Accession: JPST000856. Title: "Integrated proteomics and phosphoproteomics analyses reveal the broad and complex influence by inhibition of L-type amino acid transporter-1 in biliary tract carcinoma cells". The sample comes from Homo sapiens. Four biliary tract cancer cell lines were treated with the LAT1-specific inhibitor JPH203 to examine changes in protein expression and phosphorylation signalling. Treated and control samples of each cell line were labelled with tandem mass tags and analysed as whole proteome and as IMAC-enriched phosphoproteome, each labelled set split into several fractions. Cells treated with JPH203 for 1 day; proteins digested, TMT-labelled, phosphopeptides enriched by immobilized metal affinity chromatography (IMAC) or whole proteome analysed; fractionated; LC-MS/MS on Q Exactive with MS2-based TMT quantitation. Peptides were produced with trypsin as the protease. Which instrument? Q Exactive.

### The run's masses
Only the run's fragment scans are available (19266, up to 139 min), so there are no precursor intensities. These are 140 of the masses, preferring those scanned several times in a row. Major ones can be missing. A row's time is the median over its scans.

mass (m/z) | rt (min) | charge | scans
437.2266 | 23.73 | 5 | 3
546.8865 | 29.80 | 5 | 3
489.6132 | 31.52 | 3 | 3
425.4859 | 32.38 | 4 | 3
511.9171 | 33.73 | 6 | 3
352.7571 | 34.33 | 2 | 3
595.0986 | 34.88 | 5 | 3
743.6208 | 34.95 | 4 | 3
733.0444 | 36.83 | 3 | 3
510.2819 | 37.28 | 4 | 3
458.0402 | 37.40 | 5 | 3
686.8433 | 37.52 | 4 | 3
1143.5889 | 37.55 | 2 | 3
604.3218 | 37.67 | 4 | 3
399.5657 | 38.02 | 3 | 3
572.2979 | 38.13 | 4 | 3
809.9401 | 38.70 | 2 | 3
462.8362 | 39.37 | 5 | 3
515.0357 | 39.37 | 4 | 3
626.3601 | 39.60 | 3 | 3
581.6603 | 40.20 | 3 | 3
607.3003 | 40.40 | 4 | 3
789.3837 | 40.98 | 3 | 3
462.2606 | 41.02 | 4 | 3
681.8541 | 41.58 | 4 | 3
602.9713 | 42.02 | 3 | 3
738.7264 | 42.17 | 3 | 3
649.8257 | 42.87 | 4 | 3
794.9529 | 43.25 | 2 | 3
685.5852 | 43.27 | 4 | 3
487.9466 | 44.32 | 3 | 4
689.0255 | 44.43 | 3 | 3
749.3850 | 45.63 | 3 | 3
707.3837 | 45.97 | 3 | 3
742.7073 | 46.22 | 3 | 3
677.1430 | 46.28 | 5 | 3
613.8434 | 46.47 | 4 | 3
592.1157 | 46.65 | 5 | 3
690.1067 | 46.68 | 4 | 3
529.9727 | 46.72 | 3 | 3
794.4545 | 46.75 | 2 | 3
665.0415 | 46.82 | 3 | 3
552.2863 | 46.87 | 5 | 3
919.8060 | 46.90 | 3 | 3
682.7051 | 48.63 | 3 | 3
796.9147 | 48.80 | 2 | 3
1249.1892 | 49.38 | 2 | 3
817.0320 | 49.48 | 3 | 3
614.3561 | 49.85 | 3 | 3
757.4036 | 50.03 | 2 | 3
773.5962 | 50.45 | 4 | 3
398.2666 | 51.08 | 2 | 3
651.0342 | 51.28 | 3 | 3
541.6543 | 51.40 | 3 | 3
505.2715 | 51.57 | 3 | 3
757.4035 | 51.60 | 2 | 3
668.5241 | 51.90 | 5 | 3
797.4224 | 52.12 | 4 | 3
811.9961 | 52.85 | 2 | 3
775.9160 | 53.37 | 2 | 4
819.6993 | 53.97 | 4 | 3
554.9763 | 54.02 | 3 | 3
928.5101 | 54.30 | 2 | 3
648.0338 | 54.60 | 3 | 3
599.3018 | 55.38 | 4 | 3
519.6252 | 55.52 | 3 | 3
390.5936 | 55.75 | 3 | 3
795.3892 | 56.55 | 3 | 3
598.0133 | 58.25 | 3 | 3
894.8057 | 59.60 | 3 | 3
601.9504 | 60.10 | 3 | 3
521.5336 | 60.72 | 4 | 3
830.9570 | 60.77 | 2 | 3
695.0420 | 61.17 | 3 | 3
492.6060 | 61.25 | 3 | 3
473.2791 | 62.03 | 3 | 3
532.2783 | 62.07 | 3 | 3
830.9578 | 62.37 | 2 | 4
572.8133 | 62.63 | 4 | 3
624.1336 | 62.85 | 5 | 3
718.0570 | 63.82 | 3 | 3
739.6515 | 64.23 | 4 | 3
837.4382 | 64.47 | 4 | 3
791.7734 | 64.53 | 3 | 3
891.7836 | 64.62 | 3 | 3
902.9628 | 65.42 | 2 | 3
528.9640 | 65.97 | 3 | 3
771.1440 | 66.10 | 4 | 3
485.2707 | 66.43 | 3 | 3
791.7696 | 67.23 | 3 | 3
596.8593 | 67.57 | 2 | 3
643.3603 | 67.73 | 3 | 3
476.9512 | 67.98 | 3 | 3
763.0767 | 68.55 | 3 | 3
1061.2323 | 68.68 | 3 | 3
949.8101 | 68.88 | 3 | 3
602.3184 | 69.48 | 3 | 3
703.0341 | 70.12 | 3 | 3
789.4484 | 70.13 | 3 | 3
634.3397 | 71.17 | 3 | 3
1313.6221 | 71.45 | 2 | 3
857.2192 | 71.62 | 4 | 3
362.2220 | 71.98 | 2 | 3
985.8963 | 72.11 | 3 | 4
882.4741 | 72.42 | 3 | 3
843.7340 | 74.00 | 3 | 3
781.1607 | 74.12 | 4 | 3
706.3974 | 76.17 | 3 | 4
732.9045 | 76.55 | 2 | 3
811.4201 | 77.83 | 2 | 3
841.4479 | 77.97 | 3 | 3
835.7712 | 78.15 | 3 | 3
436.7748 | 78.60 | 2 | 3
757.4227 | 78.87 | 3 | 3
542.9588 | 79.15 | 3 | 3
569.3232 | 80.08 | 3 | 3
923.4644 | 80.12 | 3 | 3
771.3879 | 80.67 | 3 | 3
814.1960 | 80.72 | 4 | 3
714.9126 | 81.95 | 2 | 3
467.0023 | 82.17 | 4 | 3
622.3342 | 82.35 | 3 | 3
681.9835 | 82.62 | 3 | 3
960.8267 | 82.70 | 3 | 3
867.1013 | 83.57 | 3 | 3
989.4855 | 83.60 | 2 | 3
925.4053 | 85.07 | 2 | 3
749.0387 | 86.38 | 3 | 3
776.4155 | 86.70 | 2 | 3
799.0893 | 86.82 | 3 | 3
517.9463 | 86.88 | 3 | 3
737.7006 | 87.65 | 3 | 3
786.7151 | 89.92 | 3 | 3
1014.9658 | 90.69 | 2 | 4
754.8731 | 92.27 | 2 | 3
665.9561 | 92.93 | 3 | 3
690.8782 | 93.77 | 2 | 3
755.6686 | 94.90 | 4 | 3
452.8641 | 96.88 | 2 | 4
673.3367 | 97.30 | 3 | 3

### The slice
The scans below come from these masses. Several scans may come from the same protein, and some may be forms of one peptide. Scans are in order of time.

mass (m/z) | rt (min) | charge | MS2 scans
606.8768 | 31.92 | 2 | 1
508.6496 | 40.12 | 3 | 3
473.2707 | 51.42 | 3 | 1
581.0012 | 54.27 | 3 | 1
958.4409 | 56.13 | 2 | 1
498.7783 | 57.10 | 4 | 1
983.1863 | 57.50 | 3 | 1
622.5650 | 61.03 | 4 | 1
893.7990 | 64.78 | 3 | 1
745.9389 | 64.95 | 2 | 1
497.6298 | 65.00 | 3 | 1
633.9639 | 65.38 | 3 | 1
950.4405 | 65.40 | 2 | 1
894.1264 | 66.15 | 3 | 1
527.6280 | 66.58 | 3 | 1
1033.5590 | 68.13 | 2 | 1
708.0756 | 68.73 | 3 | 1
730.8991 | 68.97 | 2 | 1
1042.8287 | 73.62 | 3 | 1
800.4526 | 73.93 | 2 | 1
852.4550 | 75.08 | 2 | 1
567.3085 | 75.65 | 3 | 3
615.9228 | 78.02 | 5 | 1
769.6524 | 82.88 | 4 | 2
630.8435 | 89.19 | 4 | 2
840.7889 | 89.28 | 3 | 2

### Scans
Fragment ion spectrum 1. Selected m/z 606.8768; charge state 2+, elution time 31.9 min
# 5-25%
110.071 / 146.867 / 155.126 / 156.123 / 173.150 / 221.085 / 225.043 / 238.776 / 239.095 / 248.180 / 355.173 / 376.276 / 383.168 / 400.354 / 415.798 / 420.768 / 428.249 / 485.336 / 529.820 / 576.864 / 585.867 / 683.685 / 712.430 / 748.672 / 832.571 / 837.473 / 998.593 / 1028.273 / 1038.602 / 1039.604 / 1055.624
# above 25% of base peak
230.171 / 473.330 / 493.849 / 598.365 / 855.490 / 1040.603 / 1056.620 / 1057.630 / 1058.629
Hits:
1. [Acetyl]-IHPPRPPK[TMT6plex] [favoured]
Protein: Isoform 2 of Coiled-coil domain-containing protein 30 (CCDC30, Q5VVM6-2), if the peptide is right
Interpreted peaks: 110.07 = imm H | 230.17 = tag ion | 376.28 = y1 | 473.33 = y2 | 598.37 = precursor-NH3 2+ | 837.47 = b7 | 1040.60 = y7-NH3 | 1057.63 = y7

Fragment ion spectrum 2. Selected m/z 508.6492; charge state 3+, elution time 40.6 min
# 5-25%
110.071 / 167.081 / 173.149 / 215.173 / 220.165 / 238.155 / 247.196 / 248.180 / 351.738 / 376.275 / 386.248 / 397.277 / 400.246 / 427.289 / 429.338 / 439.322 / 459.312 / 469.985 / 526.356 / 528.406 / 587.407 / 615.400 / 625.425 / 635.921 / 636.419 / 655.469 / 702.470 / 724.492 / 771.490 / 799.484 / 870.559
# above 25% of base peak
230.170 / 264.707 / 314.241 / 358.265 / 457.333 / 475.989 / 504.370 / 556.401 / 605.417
Hits: unidentified

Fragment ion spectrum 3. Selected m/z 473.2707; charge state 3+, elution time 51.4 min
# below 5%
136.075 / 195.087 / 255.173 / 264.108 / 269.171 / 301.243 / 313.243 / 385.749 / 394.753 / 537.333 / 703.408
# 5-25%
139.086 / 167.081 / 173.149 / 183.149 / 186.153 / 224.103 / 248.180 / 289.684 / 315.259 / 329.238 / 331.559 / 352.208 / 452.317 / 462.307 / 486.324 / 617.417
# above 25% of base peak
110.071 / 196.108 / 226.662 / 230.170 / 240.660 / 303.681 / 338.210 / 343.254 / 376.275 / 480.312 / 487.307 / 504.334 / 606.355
Hits:
1. [TMT6plex]-IHGS[Phospho]PLQK[TMT6plex] [secure]
Protein: U3 small nucleolar ribonucleoprotein protein MPP10 (MPHOSPH10, O00566)
Interpreted peaks: 110.07 = imm H | 195.09 = internal HG | 230.17 = tag ion | 240.66 = b2 2+ | 269.17 = b3 2+ | 303.68 = b4-H3PO4 2+ | 315.26 = a1 | 343.25 = b1 | 352.21 = b5-H3PO4 2+ | 376.28 = y1 | 452.32 = a2 | 480.31 = b2 | 486.32 = y2-H2O | 487.31 = y2-NH3 | 504.33 = y2 | 537.33 = b3 | 606.36 = b4-H3PO4 | 617.42 = y3 | 703.41 = b5-H3PO4

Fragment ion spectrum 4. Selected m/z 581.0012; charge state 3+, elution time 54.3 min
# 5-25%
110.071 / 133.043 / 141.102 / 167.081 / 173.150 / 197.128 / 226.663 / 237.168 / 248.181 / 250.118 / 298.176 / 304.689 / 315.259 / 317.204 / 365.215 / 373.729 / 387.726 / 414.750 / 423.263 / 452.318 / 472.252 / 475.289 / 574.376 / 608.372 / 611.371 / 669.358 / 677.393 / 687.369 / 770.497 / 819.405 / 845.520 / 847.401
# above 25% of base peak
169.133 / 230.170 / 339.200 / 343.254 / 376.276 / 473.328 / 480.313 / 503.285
Hits:
1. [TMT6plex]-LHQS[Phospho]PVPVTPK[TMT6plex] [secure]
Protein: Transcription factor E2F7 (E2F7, Q96AV8)
Interpreted peaks: 110.07 = imm H | 169.13 = internal PV-CO | 197.13 = internal PV | 230.17 = tag ion | 237.17 = y2 2+ | 298.18 = internal PVT | 304.69 = b3 2+ | 315.26 = a1 | 339.20 = b4-H3PO4 2+ | 343.25 = b1 | 376.28 = y1 | 387.73 = b5-H3PO4 2+ | 452.32 = a2 | 473.33 = y2 | 480.31 = b2 | 574.38 = y3 | 608.37 = b3 | 677.39 = b4-H3PO4 | 770.50 = y5

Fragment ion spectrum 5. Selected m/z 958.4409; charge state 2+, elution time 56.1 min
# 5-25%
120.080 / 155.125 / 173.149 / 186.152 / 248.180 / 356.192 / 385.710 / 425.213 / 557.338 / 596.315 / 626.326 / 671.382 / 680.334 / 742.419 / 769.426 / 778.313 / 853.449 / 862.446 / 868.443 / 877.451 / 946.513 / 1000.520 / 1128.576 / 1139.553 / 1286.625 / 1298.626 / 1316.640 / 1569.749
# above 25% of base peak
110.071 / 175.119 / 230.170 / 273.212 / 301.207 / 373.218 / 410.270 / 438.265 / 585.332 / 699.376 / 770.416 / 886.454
Hits:
1. [TMT6plex]-AHFNAM[Oxidation]FQPSS[Phospho]PTR [probable]
2. [TMT6plex]-AHFNAM[Oxidation]FQPS[Phospho]SPTR [outside chance]
These differ only in where the modification sits.
Protein: General transcription factor 3C polypeptide 2 (GTF3C2, Q8WUA4)
Interpreted peaks for the leading candidate: 110.07 = imm H | 120.08 = imm F | 175.12 = y1 | 230.17 = tag ion | 273.21 = a1 | 301.21 = b1 | 356.19 = y3-NH3 | 373.22 = y3 | 410.27 = a2 | 438.27 = b2 | 557.34 = a3 | 585.33 = b3 | 626.33 = y6-H3PO4 | 671.38 = a4 | 699.38 = b4 | 742.42 = a5 | 770.42 = b5 | 853.45 = b6-CH4SO | 1000.52 = b7-CH4SO | 1128.58 = b8-CH4SO

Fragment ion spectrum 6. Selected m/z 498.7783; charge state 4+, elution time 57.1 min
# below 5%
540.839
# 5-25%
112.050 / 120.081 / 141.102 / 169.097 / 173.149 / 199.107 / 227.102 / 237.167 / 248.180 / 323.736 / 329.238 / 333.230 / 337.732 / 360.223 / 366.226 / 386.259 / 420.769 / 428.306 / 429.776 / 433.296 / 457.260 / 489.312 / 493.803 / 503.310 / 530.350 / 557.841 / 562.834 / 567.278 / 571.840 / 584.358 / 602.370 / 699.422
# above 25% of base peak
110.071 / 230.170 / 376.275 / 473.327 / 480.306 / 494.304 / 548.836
Hits:
1. [TMT6plex]-SK[TMT6plex]PS[Phospho]FHAPEPK[TMT6plex] [secure]
Protein: Mitogen-activated protein kinase kinase kinase kinase 4 (MAP4K4, O95819)
Interpreted peaks: 110.07 = imm H | 120.08 = imm F | 141.10 = internal AP-CO | 169.10 = internal AP | 199.11 = internal PE-CO | 227.10 = internal PE | 230.17 = tag ion | 237.17 = y2 2+ | 337.73 = b2 2+ | 376.28 = y1 | 386.26 = b3 2+ | 420.77 = b4-H3PO4 2+ | 473.33 = y2 | 494.30 = b5-H3PO4 2+ | 562.83 = b6-H3PO4 2+ | 584.36 = y3-H2O | 602.37 = y3 | 699.42 = y4

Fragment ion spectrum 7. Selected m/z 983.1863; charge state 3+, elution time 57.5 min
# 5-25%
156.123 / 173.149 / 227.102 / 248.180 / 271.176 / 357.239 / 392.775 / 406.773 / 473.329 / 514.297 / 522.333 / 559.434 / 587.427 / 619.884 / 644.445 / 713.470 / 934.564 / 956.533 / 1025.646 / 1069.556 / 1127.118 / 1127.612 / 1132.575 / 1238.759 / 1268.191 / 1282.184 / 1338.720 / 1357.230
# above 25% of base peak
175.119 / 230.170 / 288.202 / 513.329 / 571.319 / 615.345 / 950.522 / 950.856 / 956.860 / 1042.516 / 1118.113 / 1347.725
Hits:
1. [TMT6plex]-K[TMT6plex]GS[Phospho]VVNVNPTNTRPQSDTPEIR [secure]
Protein: Mitogen-activated protein kinase kinase kinase kinase 4 (MAP4K4, O95819)
Interpreted peaks: 175.12 = y1 | 227.10 = internal PE | 230.17 = tag ion | 271.18 = y2-NH3 | 288.20 = y2 | 357.24 = b3-H3PO4 2+ | 406.77 = b4-H3PO4 2+ | 513.33 = b6-H3PO4 2+ | 514.30 = y4 | 559.43 = a1 | 587.43 = b1 | 615.35 = y5 | 619.88 = b8-H3PO4 2+ | 644.45 = b2 | 713.47 = b3-H3PO4 | 950.52 = precursor-H3PO4 3+ | 950.86 = precursor-H3PO4 3+ iso1 | 1025.65 = b6-H3PO4 | 1042.52 = y9 | 1118.11 = b17-H3PO4 2+ | 1238.76 = b8-H3PO4

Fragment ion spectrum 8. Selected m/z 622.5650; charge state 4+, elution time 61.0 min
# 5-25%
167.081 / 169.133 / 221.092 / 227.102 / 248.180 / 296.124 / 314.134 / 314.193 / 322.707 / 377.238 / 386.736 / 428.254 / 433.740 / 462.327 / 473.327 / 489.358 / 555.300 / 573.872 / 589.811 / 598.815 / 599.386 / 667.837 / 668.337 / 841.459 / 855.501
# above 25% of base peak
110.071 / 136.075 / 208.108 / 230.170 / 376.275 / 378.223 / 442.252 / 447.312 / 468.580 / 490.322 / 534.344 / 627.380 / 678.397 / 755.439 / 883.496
Hits:
1. [TMT6plex]-FIHQQPQSSS[Phospho]PVYGSSAK[TMT6plex] as its M+1 isotope [uncertain]
2. [TMT6plex]-FIHQQPQ[Deamidated]S[Phospho]SSPVYGSSAK[TMT6plex] [outside chance]
3. [TMT6plex]-FIHQQPQSS[Phospho]SPVYGSSAK[TMT6plex] as its M+1 isotope [outside chance]
4. [TMT6plex]-FIHQQPQS[Phospho]SSPVYGSSAK[TMT6plex] as its M+1 isotope [outside chance]
Protein: Paxillin (PXN, P49023)
Interpreted peaks for the leading candidate: 110.07 = imm H | 136.08 = imm Y | 221.09 = internal YG | 230.17 = tag ion | 314.19 = b3 2+ | 376.28 = y1 | 377.24 = b1 | 378.22 = b4 2+ | 433.74 = b5-NH3 2+ | 442.25 = b5 2+ | 447.31 = y2 | 462.33 = a2 | 490.32 = b2 | 534.34 = y3 | 589.81 = b8-NH3 2+ | 599.39 = a3 | 627.38 = b3 | 678.40 = y5 | 755.44 = b4 | 841.46 = y6 | 855.50 = a5 | 883.50 = b5

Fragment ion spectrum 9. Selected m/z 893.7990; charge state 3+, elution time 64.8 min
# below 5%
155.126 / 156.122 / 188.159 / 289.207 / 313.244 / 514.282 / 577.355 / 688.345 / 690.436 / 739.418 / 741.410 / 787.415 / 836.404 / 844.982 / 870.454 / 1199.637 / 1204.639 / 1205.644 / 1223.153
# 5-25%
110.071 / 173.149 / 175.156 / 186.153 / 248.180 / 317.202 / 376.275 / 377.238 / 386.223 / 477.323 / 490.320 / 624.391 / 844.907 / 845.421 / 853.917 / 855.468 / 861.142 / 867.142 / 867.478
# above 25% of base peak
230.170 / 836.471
Hits:
1. [TMT6plex]-SS[Phospho]QSSVTVENASK[TMT6plex]PDFTK[TMT6plex] [favoured]
2. [TMT6plex]-SSQS[Phospho]SVTVENASK[TMT6plex]PDFTK[TMT6plex] [outside chance]
3. [TMT6plex]-SSQSS[Phospho]VTVENASK[TMT6plex]PDFTK[TMT6plex] [outside chance]
These differ only in where the modification sits.
Protein: Zinc finger protein 280C (ZNF280C, Q8ND82)
Interpreted peaks for the leading candidate: 230.17 = tag ion | 289.21 = a1 | 317.20 = b1 | 376.28 = y1 | 386.22 = b2-H3PO4 | 477.32 = y2 | 514.28 = b3-H3PO4 | 624.39 = y3 | 688.35 = b5-H3PO4 | 739.42 = y4 | 787.42 = b6-H3PO4 | 836.47 = y5 | 861.14 = precursor-H3PO4 3+

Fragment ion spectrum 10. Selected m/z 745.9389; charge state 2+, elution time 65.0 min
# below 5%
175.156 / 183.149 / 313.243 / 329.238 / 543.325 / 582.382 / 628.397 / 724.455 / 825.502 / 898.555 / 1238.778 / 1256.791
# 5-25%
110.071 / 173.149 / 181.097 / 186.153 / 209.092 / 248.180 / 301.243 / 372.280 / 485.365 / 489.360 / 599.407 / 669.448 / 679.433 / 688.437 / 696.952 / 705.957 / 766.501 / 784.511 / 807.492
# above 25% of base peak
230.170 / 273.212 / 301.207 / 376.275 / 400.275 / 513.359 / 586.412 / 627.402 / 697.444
Hits:
1. [TMT6plex]-AVLNPT[Phospho]PIK[TMT6plex] [secure]
Protein: Rho-related GTP-binding protein RhoG (RHOG, P84095)
Interpreted peaks: 230.17 = tag ion | 273.21 = a1 | 301.21 = b1 | 372.28 = a2 | 376.28 = y1 | 400.28 = b2 | 485.37 = a3 | 489.36 = y2 | 513.36 = b3 | 586.41 = y3 | 599.41 = a4 | 627.40 = b4 | 669.45 = y4-H3PO4 | 696.95 = precursor-H3PO4 2+ | 724.46 = b5 | 766.50 = y5-H3PO4 | 807.49 = b6-H3PO4

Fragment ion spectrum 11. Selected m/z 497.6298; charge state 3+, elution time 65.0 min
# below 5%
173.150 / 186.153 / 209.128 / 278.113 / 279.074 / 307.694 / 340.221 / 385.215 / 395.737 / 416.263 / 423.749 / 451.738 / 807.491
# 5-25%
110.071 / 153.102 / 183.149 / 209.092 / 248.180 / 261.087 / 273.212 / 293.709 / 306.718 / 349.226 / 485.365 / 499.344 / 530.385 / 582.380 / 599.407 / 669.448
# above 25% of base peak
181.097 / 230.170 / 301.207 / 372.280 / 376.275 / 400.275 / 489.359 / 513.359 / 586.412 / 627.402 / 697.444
Same neutral mass as scan 10, at another charge and at about the same time. The peaks in common include that scan's b1, b2, b3, b4, y1, y2 and y3.
Hits:
1. [TMT6plex]-AVLNPT[Phospho]PIK[TMT6plex] [secure]
Protein: Rho-related GTP-binding protein RhoG (RHOG, P84095)
Interpreted peaks: 230.17 = tag ion | 273.21 = a1 | 279.07 = internal PT[Phospho] | 293.71 = y3 2+ | 301.21 = b1 | 372.28 = a2 | 376.28 = y1 | 400.28 = b2 | 485.37 = a3 | 489.36 = y2 | 513.36 = b3 | 586.41 = y3 | 599.41 = a4 | 627.40 = b4 | 669.45 = y4-H3PO4 | 807.49 = b6-H3PO4

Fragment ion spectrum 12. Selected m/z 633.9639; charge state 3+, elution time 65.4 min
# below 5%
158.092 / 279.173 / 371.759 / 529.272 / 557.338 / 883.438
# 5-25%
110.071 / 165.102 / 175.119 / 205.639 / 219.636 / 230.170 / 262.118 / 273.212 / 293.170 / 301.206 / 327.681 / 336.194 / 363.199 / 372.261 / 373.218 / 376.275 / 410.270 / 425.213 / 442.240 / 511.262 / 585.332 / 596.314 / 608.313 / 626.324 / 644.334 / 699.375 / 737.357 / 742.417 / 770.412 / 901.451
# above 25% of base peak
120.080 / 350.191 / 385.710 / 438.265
Against scan 5, the neutral mass is about 16.00 Da lighter. Shared peaks include scan 5's b1, b2, b3, b4, b5, y1 and y3.
Hits:
1. [TMT6plex]-AHFNAMFQPSS[Phospho]PTR [probable]
2. [TMT6plex]-AHFNAMFQPS[Phospho]SPTR [outside chance]
These differ only in where the modification sits.
Protein: General transcription factor 3C polypeptide 2 (GTF3C2, Q8WUA4)
Interpreted peaks for the leading candidate: 110.07 = imm H | 120.08 = imm F | 158.09 = y1-NH3 | 175.12 = y1 | 219.64 = b2 2+ | 230.17 = tag ion | 262.12 = internal FN | 273.21 = a1 | 293.17 = b3 2+ | 301.21 = b1 | 350.19 = b4 2+ | 373.22 = y3 | 385.71 = b5 2+ | 410.27 = a2 | 438.27 = b2 | 442.24 = y4-H3PO4 | 529.27 = y5-H3PO4 | 557.34 = a3 | 585.33 = b3 | 626.32 = y6-H3PO4 | 699.38 = b4 | 742.42 = a5 | 770.41 = b5 | 883.44 = b6-H2O | 901.45 = b6

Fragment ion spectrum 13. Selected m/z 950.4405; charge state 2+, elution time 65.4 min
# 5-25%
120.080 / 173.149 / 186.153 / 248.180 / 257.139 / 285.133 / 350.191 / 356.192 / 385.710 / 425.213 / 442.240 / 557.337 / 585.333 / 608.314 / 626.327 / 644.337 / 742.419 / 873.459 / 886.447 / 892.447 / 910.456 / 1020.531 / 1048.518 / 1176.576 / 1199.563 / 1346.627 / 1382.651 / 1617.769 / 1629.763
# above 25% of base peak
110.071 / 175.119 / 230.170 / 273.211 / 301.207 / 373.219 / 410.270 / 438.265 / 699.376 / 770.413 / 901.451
Same neutral mass as scan 12, in a different charge state and at about the same time. The peaks in common include that scan's b1, b2, b3, b4, b5, b6, y1 and y3.
Hits:
1. [TMT6plex]-AHFNAMFQPSS[Phospho]PTR [probable]
Protein: General transcription factor 3C polypeptide 2 (GTF3C2, Q8WUA4)
Interpreted peaks: 110.07 = imm H | 120.08 = imm F | 175.12 = y1 | 230.17 = tag ion | 257.14 = internal HF-CO | 273.21 = a1 | 285.13 = internal HF | 301.21 = b1 | 356.19 = y3-NH3 | 373.22 = y3 | 410.27 = a2 | 438.27 = b2 | 442.24 = y4-H3PO4 | 557.34 = a3 | 585.33 = b3 | 626.33 = y6-H3PO4 | 699.38 = b4 | 742.42 = a5 | 770.41 = b5 | 873.46 = a6 | 901.45 = b6 | 1020.53 = a7 | 1048.52 = b7 | 1176.58 = b8

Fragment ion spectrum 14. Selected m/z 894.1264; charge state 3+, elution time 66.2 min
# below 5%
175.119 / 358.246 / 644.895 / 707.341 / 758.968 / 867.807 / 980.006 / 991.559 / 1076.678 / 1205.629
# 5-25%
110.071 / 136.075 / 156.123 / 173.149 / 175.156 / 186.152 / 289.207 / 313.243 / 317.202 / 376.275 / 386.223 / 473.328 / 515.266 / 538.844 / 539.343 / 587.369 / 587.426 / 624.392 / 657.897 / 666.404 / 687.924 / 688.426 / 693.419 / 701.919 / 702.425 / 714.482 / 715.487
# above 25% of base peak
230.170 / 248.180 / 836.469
Hits:
1. [TMT6plex]-SSQS[Phospho]SVTVEN[Deamidated]ASK[TMT6plex]PDFTK[TMT6plex] [outside chance]
2. [TMT6plex]-SSQ[Deamidated]S[Phospho]SVTVENASK[TMT6plex]PDFTK[TMT6plex] [outside chance]
3. [TMT6plex]-SS[Phospho]QSSVTVENASK[TMT6plex]PDFTK[TMT6plex] as its M+1 isotope [outside chance]
4. [TMT6plex]-SSQS[Phospho]SVTVENASK[TMT6plex]PDFTK[TMT6plex] as its M+1 isotope [outside chance]
Protein: Zinc finger protein 280C (ZNF280C, Q8ND82), if the peptide is right
Interpreted peaks for the leading candidate: 230.17 = tag ion | 289.21 = a1 | 317.20 = b1 | 376.28 = y1 | 386.22 = b2-H2O | 515.27 = b3-NH3 | 624.39 = y3 | 836.47 = y5 | 980.01 = b15-H3PO4 2+

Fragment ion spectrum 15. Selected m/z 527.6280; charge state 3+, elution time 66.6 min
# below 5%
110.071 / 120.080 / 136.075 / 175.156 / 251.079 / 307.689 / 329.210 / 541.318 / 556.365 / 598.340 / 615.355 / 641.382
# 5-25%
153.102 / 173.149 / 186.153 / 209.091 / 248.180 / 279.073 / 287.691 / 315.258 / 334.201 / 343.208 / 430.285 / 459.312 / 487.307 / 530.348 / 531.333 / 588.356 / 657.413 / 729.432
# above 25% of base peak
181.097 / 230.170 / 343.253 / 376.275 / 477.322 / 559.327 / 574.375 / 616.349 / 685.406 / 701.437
Hits:
1. [TMT6plex]-ISEGLPT[Phospho]PTK[TMT6plex] [secure]
Protein: Retinoblastoma-associated protein (RB1, P06400)
Interpreted peaks: 230.17 = tag ion | 251.08 = internal PT[Phospho]-CO | 279.07 = internal PT[Phospho] | 287.69 = y3 2+ | 315.26 = a1 | 329.21 = y4-H3PO4 2+ | 343.25 = b1 | 376.28 = y1 | 430.29 = b2 | 459.31 = y2-H2O | 477.32 = y2 | 531.33 = a3 | 541.32 = b3-H2O | 556.37 = y3-H2O | 559.33 = b3 | 574.38 = y3 | 588.36 = a4 | 598.34 = b4-H2O | 616.35 = b4 | 657.41 = y4-H3PO4 | 701.44 = a5 | 729.43 = b5

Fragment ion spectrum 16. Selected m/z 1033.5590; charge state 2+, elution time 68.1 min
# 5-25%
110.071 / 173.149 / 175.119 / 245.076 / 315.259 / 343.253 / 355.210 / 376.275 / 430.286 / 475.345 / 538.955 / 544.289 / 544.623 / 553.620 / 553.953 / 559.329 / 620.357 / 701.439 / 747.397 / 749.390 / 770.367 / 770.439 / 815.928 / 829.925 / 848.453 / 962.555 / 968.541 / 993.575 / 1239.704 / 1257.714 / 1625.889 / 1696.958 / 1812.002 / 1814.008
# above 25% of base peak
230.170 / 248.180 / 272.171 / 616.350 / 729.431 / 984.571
Against scan 15, this peptide measures about 485.24 Da heavier. The peaks in common include scan 15's b1, b2, b3, b4 and b5.
Hits:
1. [TMT6plex]-ISEGLPTPTK[TMT6plex]MT[Phospho]PR [probable]
2. [TMT6plex]-ISEGLPT[Phospho]PTK[TMT6plex]MTPR [outside chance]
These differ only in where the modification sits.
Protein: Retinoblastoma-associated protein (RB1, P06400)
Interpreted peaks for the leading candidate: 175.12 = y1 | 230.17 = tag ion | 272.17 = y2 | 315.26 = a1 | 343.25 = b1 | 355.21 = y3-H3PO4 | 430.29 = b2 | 559.33 = b3 | 616.35 = b4 | 620.36 = y9-H3PO4 2+ | 701.44 = a5 | 729.43 = b5 | 984.57 = precursor-H3PO4 2+ | 1239.70 = y9-H3PO4 | 1625.89 = y13-H3PO4 | 1696.96 = b12-H3PO4

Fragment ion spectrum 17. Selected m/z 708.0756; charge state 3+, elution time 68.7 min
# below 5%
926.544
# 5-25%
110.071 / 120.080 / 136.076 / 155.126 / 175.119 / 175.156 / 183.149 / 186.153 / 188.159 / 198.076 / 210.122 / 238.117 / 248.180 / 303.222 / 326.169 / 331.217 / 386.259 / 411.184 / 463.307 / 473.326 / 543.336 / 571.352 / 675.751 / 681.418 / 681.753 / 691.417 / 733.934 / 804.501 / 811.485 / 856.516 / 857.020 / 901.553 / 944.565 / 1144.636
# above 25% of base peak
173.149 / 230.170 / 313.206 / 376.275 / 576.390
Hits:
1. [TMT6plex]-T[Phospho]PIK[TMT6plex]NEPIDLSK[TMT6plex] [secure]
Protein: Transcription factor E2F7 (E2F7, Q96AV8)
Interpreted peaks: 230.17 = tag ion | 326.17 = internal PID | 376.28 = y1 | 411.18 = b1 | 463.31 = y2 | 571.35 = y11 3+ | 576.39 = y3 | 691.42 = y4 | 804.50 = y5 | 811.49 = internal PIK[TMT6plex]NE | 856.52 = y11 2+ | 857.02 = y11 2+ iso1 | 901.55 = y6 | 1144.64 = y8

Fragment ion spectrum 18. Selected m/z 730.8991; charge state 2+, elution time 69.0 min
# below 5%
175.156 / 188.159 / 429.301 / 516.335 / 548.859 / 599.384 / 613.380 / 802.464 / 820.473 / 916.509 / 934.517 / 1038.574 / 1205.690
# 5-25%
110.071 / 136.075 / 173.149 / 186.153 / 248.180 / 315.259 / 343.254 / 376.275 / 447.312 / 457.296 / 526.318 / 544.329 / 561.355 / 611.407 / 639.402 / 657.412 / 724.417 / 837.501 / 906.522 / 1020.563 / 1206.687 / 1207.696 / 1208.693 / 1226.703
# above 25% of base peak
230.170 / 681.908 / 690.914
Hits:
1. [TMT6plex]-INS[Phospho]IYNAK[TMT6plex] [secure]
Protein: DENN domain-containing protein 2B (DENND2B, P78524)
Interpreted peaks: 136.08 = imm Y | 230.17 = tag ion | 315.26 = a1 | 343.25 = b1 | 376.28 = y1 | 429.30 = a2 | 447.31 = y2 | 457.30 = b2 | 526.32 = b3-H3PO4 | 544.33 = y3-NH3 | 561.36 = y3 | 639.40 = b4-H3PO4 | 681.91 = precursor-H3PO4 2+ | 724.42 = y4 | 802.46 = b5-H3PO4 | 820.47 = y5-NH3 | 837.50 = y5 | 906.52 = y6-H3PO4 | 916.51 = b6-H3PO4 | 1020.56 = y7-H3PO4

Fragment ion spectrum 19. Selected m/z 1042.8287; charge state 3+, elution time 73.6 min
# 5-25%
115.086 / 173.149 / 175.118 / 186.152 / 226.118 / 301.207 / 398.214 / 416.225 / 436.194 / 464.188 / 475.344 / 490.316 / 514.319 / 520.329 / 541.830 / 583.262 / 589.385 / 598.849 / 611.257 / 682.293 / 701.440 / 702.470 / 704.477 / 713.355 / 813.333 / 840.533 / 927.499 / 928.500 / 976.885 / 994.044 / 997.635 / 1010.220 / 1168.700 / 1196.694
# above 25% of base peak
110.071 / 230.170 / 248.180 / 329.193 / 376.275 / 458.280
Hits:
1. [TMT6plex]-RLELGNLGNPQMSQQTSC[Carbamidomethyl]AS[Phospho]LDSPGR as its M+1 isotope [outside chance]
2. [TMT6plex]-RLELGNLGNPQMSQQTSC[Carbamidomethyl]ASLDS[Phospho]PGR as its M+1 isotope [outside chance]
These differ only in where the modification sits.
Protein: Origin recognition complex subunit 1 (ORC1, Q13415), if the peptide is right
Interpreted peaks for the leading candidate: 175.12 = y1 | 230.17 = tag ion | 329.19 = y3 | 398.21 = y4-H2O | 416.23 = y4 | 541.83 = b8 2+ | 598.85 = b9 2+ | 713.36 = y7-H3PO4 | 1168.70 = a9 | 1196.69 = b9

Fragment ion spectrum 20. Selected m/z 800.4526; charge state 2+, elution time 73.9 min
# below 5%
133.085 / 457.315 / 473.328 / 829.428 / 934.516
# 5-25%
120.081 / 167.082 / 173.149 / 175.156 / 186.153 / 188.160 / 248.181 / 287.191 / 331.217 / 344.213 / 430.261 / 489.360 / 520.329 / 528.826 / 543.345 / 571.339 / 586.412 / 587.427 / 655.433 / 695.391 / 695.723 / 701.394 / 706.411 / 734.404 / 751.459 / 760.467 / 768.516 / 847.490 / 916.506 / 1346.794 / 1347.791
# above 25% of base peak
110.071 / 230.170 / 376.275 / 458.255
Hits:
1. [TMT6plex]-GGNIYIS[Phospho]PLK[TMT6plex] [secure]
Protein: Retinoblastoma-associated protein (RB1, P06400)
Interpreted peaks: 230.17 = tag ion | 287.19 = b1 | 344.21 = b2 | 376.28 = y1 | 430.26 = a3 | 458.26 = b3 | 489.36 = y2 | 543.35 = a4 | 571.34 = b4 | 586.41 = y3 | 655.43 = y4-H3PO4 | 706.41 = a5 | 734.40 = b5 | 751.46 = precursor-H3PO4 2+ | 768.52 = y5-H3PO4 | 847.49 = b6 | 916.51 = b7-H3PO4

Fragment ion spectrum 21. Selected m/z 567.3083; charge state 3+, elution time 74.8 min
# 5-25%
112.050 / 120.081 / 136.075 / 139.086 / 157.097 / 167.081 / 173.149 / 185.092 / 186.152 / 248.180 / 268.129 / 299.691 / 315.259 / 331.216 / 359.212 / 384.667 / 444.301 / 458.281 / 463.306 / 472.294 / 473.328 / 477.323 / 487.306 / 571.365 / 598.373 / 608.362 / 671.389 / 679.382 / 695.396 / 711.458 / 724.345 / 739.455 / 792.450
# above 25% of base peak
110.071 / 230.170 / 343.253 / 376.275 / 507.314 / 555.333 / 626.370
Hits:
1. [TMT6plex]-EIT[Phospho]ALAPSTMK[TMT6plex] [secure]
Protein: Actin, cytoplasmic 2 (ACTG1, P63261) (or a close relative)
Interpreted peaks: 157.10 = internal PS-CO | 167.08 = internal PS-H2O | 185.09 = internal PS | 230.17 = tag ion | 331.22 = a1 | 359.21 = b1 | 376.28 = y1 | 444.30 = a2 | 472.29 = b2 | 507.31 = y2 | 555.33 = b3-H3PO4 | 608.36 = y3 | 626.37 = b4-H3PO4 | 695.40 = y4 | 724.35 = b4 | 739.46 = b5-H3PO4 | 792.45 = y5

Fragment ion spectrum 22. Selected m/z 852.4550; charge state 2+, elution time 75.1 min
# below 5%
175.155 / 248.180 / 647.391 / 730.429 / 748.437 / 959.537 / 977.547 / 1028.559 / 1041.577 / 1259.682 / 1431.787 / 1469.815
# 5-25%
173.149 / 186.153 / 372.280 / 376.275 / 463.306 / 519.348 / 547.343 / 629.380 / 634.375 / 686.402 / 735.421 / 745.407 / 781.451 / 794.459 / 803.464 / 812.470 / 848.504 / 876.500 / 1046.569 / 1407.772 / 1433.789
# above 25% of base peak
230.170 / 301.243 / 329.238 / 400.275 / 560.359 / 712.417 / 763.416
Hits:
1. [TMT6plex]-VAFSEITS[Phospho]PSK[TMT6plex] [probable]
2. [TMT6plex]-VAFSEIT[Phospho]SPSK[TMT6plex] [outside chance]
These differ only in where the modification sits.
Protein: Origin recognition complex subunit 1 (ORC1, Q13415)
Interpreted peaks for the leading candidate: 230.17 = tag ion | 301.24 = a1 | 329.24 = b1 | 372.28 = a2 | 376.28 = y1 | 400.28 = b2 | 463.31 = y2 | 519.35 = a3 | 547.34 = b3 | 560.36 = y3 | 629.38 = y4-H3PO4 | 634.38 = b4 | 730.43 = y5-H3PO4 | 735.42 = a5 | 745.41 = b5-H2O | 763.42 = b5 | 803.46 = precursor-H3PO4 2+ | 848.50 = a6 | 876.50 = b6 | 959.54 = b7-H2O | 977.55 = b7 | 1046.57 = b8-H3PO4

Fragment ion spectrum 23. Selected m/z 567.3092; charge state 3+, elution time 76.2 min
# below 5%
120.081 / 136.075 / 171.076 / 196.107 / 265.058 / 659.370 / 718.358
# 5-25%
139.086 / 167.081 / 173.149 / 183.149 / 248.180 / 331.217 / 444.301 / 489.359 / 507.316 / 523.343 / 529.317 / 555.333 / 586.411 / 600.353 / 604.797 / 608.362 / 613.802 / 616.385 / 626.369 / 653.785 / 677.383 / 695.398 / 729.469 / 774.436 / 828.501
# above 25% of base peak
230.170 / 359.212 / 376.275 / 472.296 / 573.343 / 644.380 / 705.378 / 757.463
Same precursor as scan 21. A modification may sit on another residue here, which would move the fragments between the two sites. The peaks in common include scan 21's b1, b2, y1, y2 and y3.
Hits:
1. [TMT6plex]-EITALAPS[Phospho]TMK[TMT6plex] [secure]
Protein: Actin, cytoplasmic 2 (ACTG1, P63261) (or a close relative)
Interpreted peaks: 230.17 = tag ion | 265.06 = internal PS[Phospho] | 331.22 = a1 | 359.21 = b1 | 376.28 = y1 | 444.30 = a2 | 472.30 = b2 | 507.32 = y2 | 555.33 = b3-H2O | 573.34 = b3 | 608.36 = y3 | 616.39 = a4 | 626.37 = b4-H2O | 644.38 = b4 | 677.38 = y4-H3PO4 | 729.47 = a5 | 757.46 = b5 | 774.44 = y5-H3PO4 | 828.50 = b6

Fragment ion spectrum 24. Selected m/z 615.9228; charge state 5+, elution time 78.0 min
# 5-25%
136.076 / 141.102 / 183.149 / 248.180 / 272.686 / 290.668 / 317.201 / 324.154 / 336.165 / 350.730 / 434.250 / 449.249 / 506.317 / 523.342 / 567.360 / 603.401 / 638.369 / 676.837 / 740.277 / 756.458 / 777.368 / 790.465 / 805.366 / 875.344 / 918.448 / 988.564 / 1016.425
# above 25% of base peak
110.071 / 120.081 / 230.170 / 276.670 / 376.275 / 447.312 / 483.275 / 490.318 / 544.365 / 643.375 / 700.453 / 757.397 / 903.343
Hits:
1. [TMT6plex]-SPS[Phospho]PPLPTHIPPEPPRT[Phospho]PPFPAK[TMT6plex] [probable]
Protein: Phosphatase and actin regulator 4 (PHACTR4, Q8IZ21)
Interpreted peaks: 110.07 = imm H | 120.08 = imm F | 230.17 = tag ion | 272.69 = y3 2+ | 317.20 = b1 | 324.15 = internal PPE | 336.17 = internal PTH | 376.28 = y1 | 447.31 = y2 | 449.25 = internal LPTH | 483.28 = b3-H3PO4 | 544.37 = y3 | 790.47 = b6-H3PO4 | 988.56 = b8-H3PO4

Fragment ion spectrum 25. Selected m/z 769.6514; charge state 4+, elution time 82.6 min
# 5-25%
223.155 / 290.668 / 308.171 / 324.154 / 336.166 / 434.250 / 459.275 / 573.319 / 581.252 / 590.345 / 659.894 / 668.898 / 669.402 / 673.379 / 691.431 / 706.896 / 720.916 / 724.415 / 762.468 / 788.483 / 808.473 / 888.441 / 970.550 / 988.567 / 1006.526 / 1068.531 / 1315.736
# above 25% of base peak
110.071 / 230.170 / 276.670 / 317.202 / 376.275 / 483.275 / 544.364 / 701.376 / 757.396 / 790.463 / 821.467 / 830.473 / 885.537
Same neutral mass as scan 24, at another charge, but 5 min later. Shared peaks include that scan's b1, y1 and y3.
Hits:
1. [TMT6plex]-SPS[Phospho]PPLPTHIPPEPPRT[Phospho]PPFPAK[TMT6plex] [probable]
Protein: Phosphatase and actin regulator 4 (PHACTR4, Q8IZ21)
Interpreted peaks: 110.07 = imm H | 230.17 = tag ion | 317.20 = b1 | 324.15 = internal PPE | 336.17 = internal PTH | 376.28 = y1 | 483.28 = b3-H3PO4 | 544.36 = y3 | 581.25 = b3 | 659.89 = y10-H3PO4 2+ | 691.43 = y4 | 724.42 = y11-H3PO4 2+ | 788.48 = y5 | 790.46 = b6-H3PO4 | 821.47 = y13-H3PO4 2+ | 885.54 = y6 | 888.44 = b6 | 988.57 = b8-H3PO4 | 1068.53 = b8-H2O

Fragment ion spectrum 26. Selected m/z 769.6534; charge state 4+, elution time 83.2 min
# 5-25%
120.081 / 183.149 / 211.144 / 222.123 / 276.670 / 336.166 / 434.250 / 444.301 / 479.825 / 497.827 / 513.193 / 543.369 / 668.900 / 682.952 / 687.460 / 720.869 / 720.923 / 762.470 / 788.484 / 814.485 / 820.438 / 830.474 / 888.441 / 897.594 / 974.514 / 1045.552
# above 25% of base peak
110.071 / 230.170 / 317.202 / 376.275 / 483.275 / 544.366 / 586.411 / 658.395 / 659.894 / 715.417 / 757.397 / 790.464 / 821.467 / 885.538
Same neutral mass as scan 24, at another charge, but 5 min later. The peaks in common include that scan's b1, y1 and y3.
Hits:
1. [TMT6plex]-SPS[Phospho]PPLPTHIPPEPPRT[Phospho]PPFPAK[TMT6plex] [uncertain]
2. [TMT6plex]-SPS[Phospho]PPLPT[Phospho]HIPPEPPRTPPFPAK[TMT6plex] [outside chance]
These differ only in where the modification sits.
Protein: Phosphatase and actin regulator 4 (PHACTR4, Q8IZ21)
Interpreted peaks for the leading candidate: 110.07 = imm H | 120.08 = imm F | 183.15 = internal PL-CO | 211.14 = internal PL | 230.17 = tag ion | 317.20 = b1 | 336.17 = internal PTH | 376.28 = y1 | 483.28 = b3-H3PO4 | 544.37 = y3 | 659.89 = y10-H3PO4 2+ | 788.48 = y5 | 790.46 = b6-H3PO4 | 821.47 = y13-H3PO4 2+ | 885.54 = y6 | 888.44 = b6

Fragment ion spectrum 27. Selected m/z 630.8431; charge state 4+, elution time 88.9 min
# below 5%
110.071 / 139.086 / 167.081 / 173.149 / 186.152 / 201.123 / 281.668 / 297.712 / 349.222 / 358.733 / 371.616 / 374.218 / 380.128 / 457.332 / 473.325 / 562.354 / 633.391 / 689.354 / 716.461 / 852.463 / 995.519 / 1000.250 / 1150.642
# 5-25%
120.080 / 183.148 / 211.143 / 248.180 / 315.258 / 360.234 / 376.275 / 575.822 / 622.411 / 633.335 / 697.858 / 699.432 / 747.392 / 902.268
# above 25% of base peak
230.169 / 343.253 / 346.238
Hits:
1. [TMT6plex]-LPLS[Phospho]PPLVEDSAFEPSRK[TMT6plex] [secure]
Protein: Molybdopterin synthase catalytic subunit (MOCS2, O96007)
Interpreted peaks: 120.08 = imm F | 230.17 = tag ion | 315.26 = a1 | 343.25 = b1 | 358.73 = y4 2+ | 376.28 = y1 | 575.82 = y8 2+ | 622.41 = b4-H3PO4 | 633.34 = y9 2+ | 697.86 = y10 2+ | 699.43 = y4-NH3 | 716.46 = y4 | 747.39 = y11 2+ | 852.46 = y13 2+ | 1150.64 = y8

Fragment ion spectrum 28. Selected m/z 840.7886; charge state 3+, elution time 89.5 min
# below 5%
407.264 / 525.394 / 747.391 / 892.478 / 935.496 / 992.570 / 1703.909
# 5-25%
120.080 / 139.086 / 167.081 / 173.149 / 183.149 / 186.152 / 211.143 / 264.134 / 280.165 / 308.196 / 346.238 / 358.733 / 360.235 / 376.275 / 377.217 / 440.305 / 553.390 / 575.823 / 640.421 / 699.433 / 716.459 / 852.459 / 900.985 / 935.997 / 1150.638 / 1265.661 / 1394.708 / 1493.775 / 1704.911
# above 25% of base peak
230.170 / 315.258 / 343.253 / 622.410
Same neutral mass as scan 27, in a different charge state. The peaks in common include that scan's b1, y1, y4, y4 2+, y8, y8 2+, y11 2+ and y13 2+.
Hits:
1. [TMT6plex]-LPLS[Phospho]PPLVEDSAFEPSRK[TMT6plex] [secure]
Protein: Molybdopterin synthase catalytic subunit (MOCS2, O96007)
Interpreted peaks: 120.08 = imm F | 183.15 = internal PL-CO | 211.14 = internal PL | 230.17 = tag ion | 308.20 = internal PPL | 315.26 = a1 | 343.25 = b1 | 358.73 = y4 2+ | 376.28 = y1 | 407.26 = internal PPLV | 440.31 = b2 | 525.39 = a3 | 553.39 = b3 | 575.82 = y8 2+ | 622.41 = b4-H3PO4 | 699.43 = y4-NH3 | 716.46 = y4 | 747.39 = y11 2+ | 852.46 = y13 2+ | 892.48 = y14-NH3 2+ | 900.99 = y14 2+ | 935.50 = y15-H3PO4 2+ | 936.00 = y15-H3PO4 2+ iso1 | 992.57 = y6 | 1150.64 = y8 | 1265.66 = y9 | 1394.71 = y10 | 1493.78 = y11 | 1703.91 = y13 | 1704.91 = y13 iso1

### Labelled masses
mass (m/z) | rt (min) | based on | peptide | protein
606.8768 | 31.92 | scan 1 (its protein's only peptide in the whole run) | [Acetyl]-IHPPRPPK[TMT6plex] (uncertain) | CCDC30, if the peptide is right (rests on one peptide)
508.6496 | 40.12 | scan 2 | unassigned | -
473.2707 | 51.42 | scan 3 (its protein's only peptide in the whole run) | [TMT6plex]-IHGS[Phospho]PLQK[TMT6plex] | MPHOSPH10 (rests on one peptide)
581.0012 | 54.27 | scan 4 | [TMT6plex]-LHQS[Phospho]PVPVTPK[TMT6plex] | E2F7
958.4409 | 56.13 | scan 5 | [TMT6plex]-AHFNAM[Oxidation]FQPSS[Phospho]PTR (site uncertain) | GTF3C2
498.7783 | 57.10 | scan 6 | [TMT6plex]-SK[TMT6plex]PS[Phospho]FHAPEPK[TMT6plex] | MAP4K4
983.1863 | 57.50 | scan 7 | [TMT6plex]-K[TMT6plex]GS[Phospho]VVNVNPTNTRPQSDTPEIR | MAP4K4
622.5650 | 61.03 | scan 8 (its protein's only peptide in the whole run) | [TMT6plex]-FIHQQPQSSS[Phospho]PVYGSSAK[TMT6plex] as its M+1 isotope (modification uncertain) | PXN (rests on one peptide)
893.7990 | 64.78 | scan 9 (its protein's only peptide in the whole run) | [TMT6plex]-SS[Phospho]QSSVTVENASK[TMT6plex]PDFTK[TMT6plex] (site uncertain) | ZNF280C (rests on one peptide)
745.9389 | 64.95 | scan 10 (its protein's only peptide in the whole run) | [TMT6plex]-AVLNPT[Phospho]PIK[TMT6plex] | RHOG (rests on one peptide)
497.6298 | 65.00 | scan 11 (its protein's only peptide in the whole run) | [TMT6plex]-AVLNPT[Phospho]PIK[TMT6plex] | RHOG (rests on one peptide)
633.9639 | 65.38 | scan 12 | [TMT6plex]-AHFNAMFQPSS[Phospho]PTR (site uncertain) | GTF3C2
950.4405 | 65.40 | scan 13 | [TMT6plex]-AHFNAMFQPSS[Phospho]PTR | GTF3C2
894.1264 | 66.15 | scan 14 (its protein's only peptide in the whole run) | [TMT6plex]-SSQS[Phospho]SVTVEN[Deamidated]ASK[TMT6plex]PDFTK[TMT6plex] (only a guess) | ZNF280C, if the peptide is right (rests on one peptide)
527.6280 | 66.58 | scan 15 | [TMT6plex]-ISEGLPT[Phospho]PTK[TMT6plex] | RB1
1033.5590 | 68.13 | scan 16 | [TMT6plex]-ISEGLPTPTK[TMT6plex]MT[Phospho]PR (site uncertain) | RB1
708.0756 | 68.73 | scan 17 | [TMT6plex]-T[Phospho]PIK[TMT6plex]NEPIDLSK[TMT6plex] | E2F7
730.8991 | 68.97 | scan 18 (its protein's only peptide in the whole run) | [TMT6plex]-INS[Phospho]IYNAK[TMT6plex] | DENND2B (rests on one peptide)
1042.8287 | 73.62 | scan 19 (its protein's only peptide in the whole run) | [TMT6plex]-RLELGNLGNPQMSQQTSC[Carbamidomethyl]AS[Phospho]LDSPGR as its M+1 isotope (only a guess) | ORC1, if the peptide is right (rests on one peptide)
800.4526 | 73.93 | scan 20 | [TMT6plex]-GGNIYIS[Phospho]PLK[TMT6plex] | RB1
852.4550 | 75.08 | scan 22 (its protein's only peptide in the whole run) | [TMT6plex]-VAFSEITS[Phospho]PSK[TMT6plex] (site uncertain) | ORC1 (rests on one peptide)
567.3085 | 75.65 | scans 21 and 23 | [TMT6plex]-EIT[Phospho]ALAPSTMK[TMT6plex] | ACTG1 (or a close relative)
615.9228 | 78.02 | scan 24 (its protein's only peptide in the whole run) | [TMT6plex]-SPS[Phospho]PPLPTHIPPEPPRT[Phospho]PPFPAK[TMT6plex] | PHACTR4 (rests on one peptide)
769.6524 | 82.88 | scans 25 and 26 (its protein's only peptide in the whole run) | [TMT6plex]-SPS[Phospho]PPLPTHIPPEPPRT[Phospho]PPFPAK[TMT6plex] | PHACTR4 (rests on one peptide)
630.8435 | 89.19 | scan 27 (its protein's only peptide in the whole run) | [TMT6plex]-LPLS[Phospho]PPLVEDSAFEPSRK[TMT6plex] | MOCS2 (rests on one peptide)
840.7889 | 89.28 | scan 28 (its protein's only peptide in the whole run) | [TMT6plex]-LPLS[Phospho]PPLVEDSAFEPSRK[TMT6plex] | MOCS2 (rests on one peptide)

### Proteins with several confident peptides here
- Scans 4 and 17: 2 peptides of Transcription factor E2F7 (E2F7, Q96AV8). These scans cover residues 45-56 and 853-863 of its 911 residues.
- Scans 6 and 7: 2 peptides of Mitogen-activated protein kinase kinase kinase kinase 4 (MAP4K4, O95819). These scans cover residues 547-557 and 898-919 of its 1239 residues.
- Scans 15, 16 and 20: 3 peptides of Retinoblastoma-associated protein (RB1, P06400). These scans cover residues 801-810 and 815-828 of its 928 residues.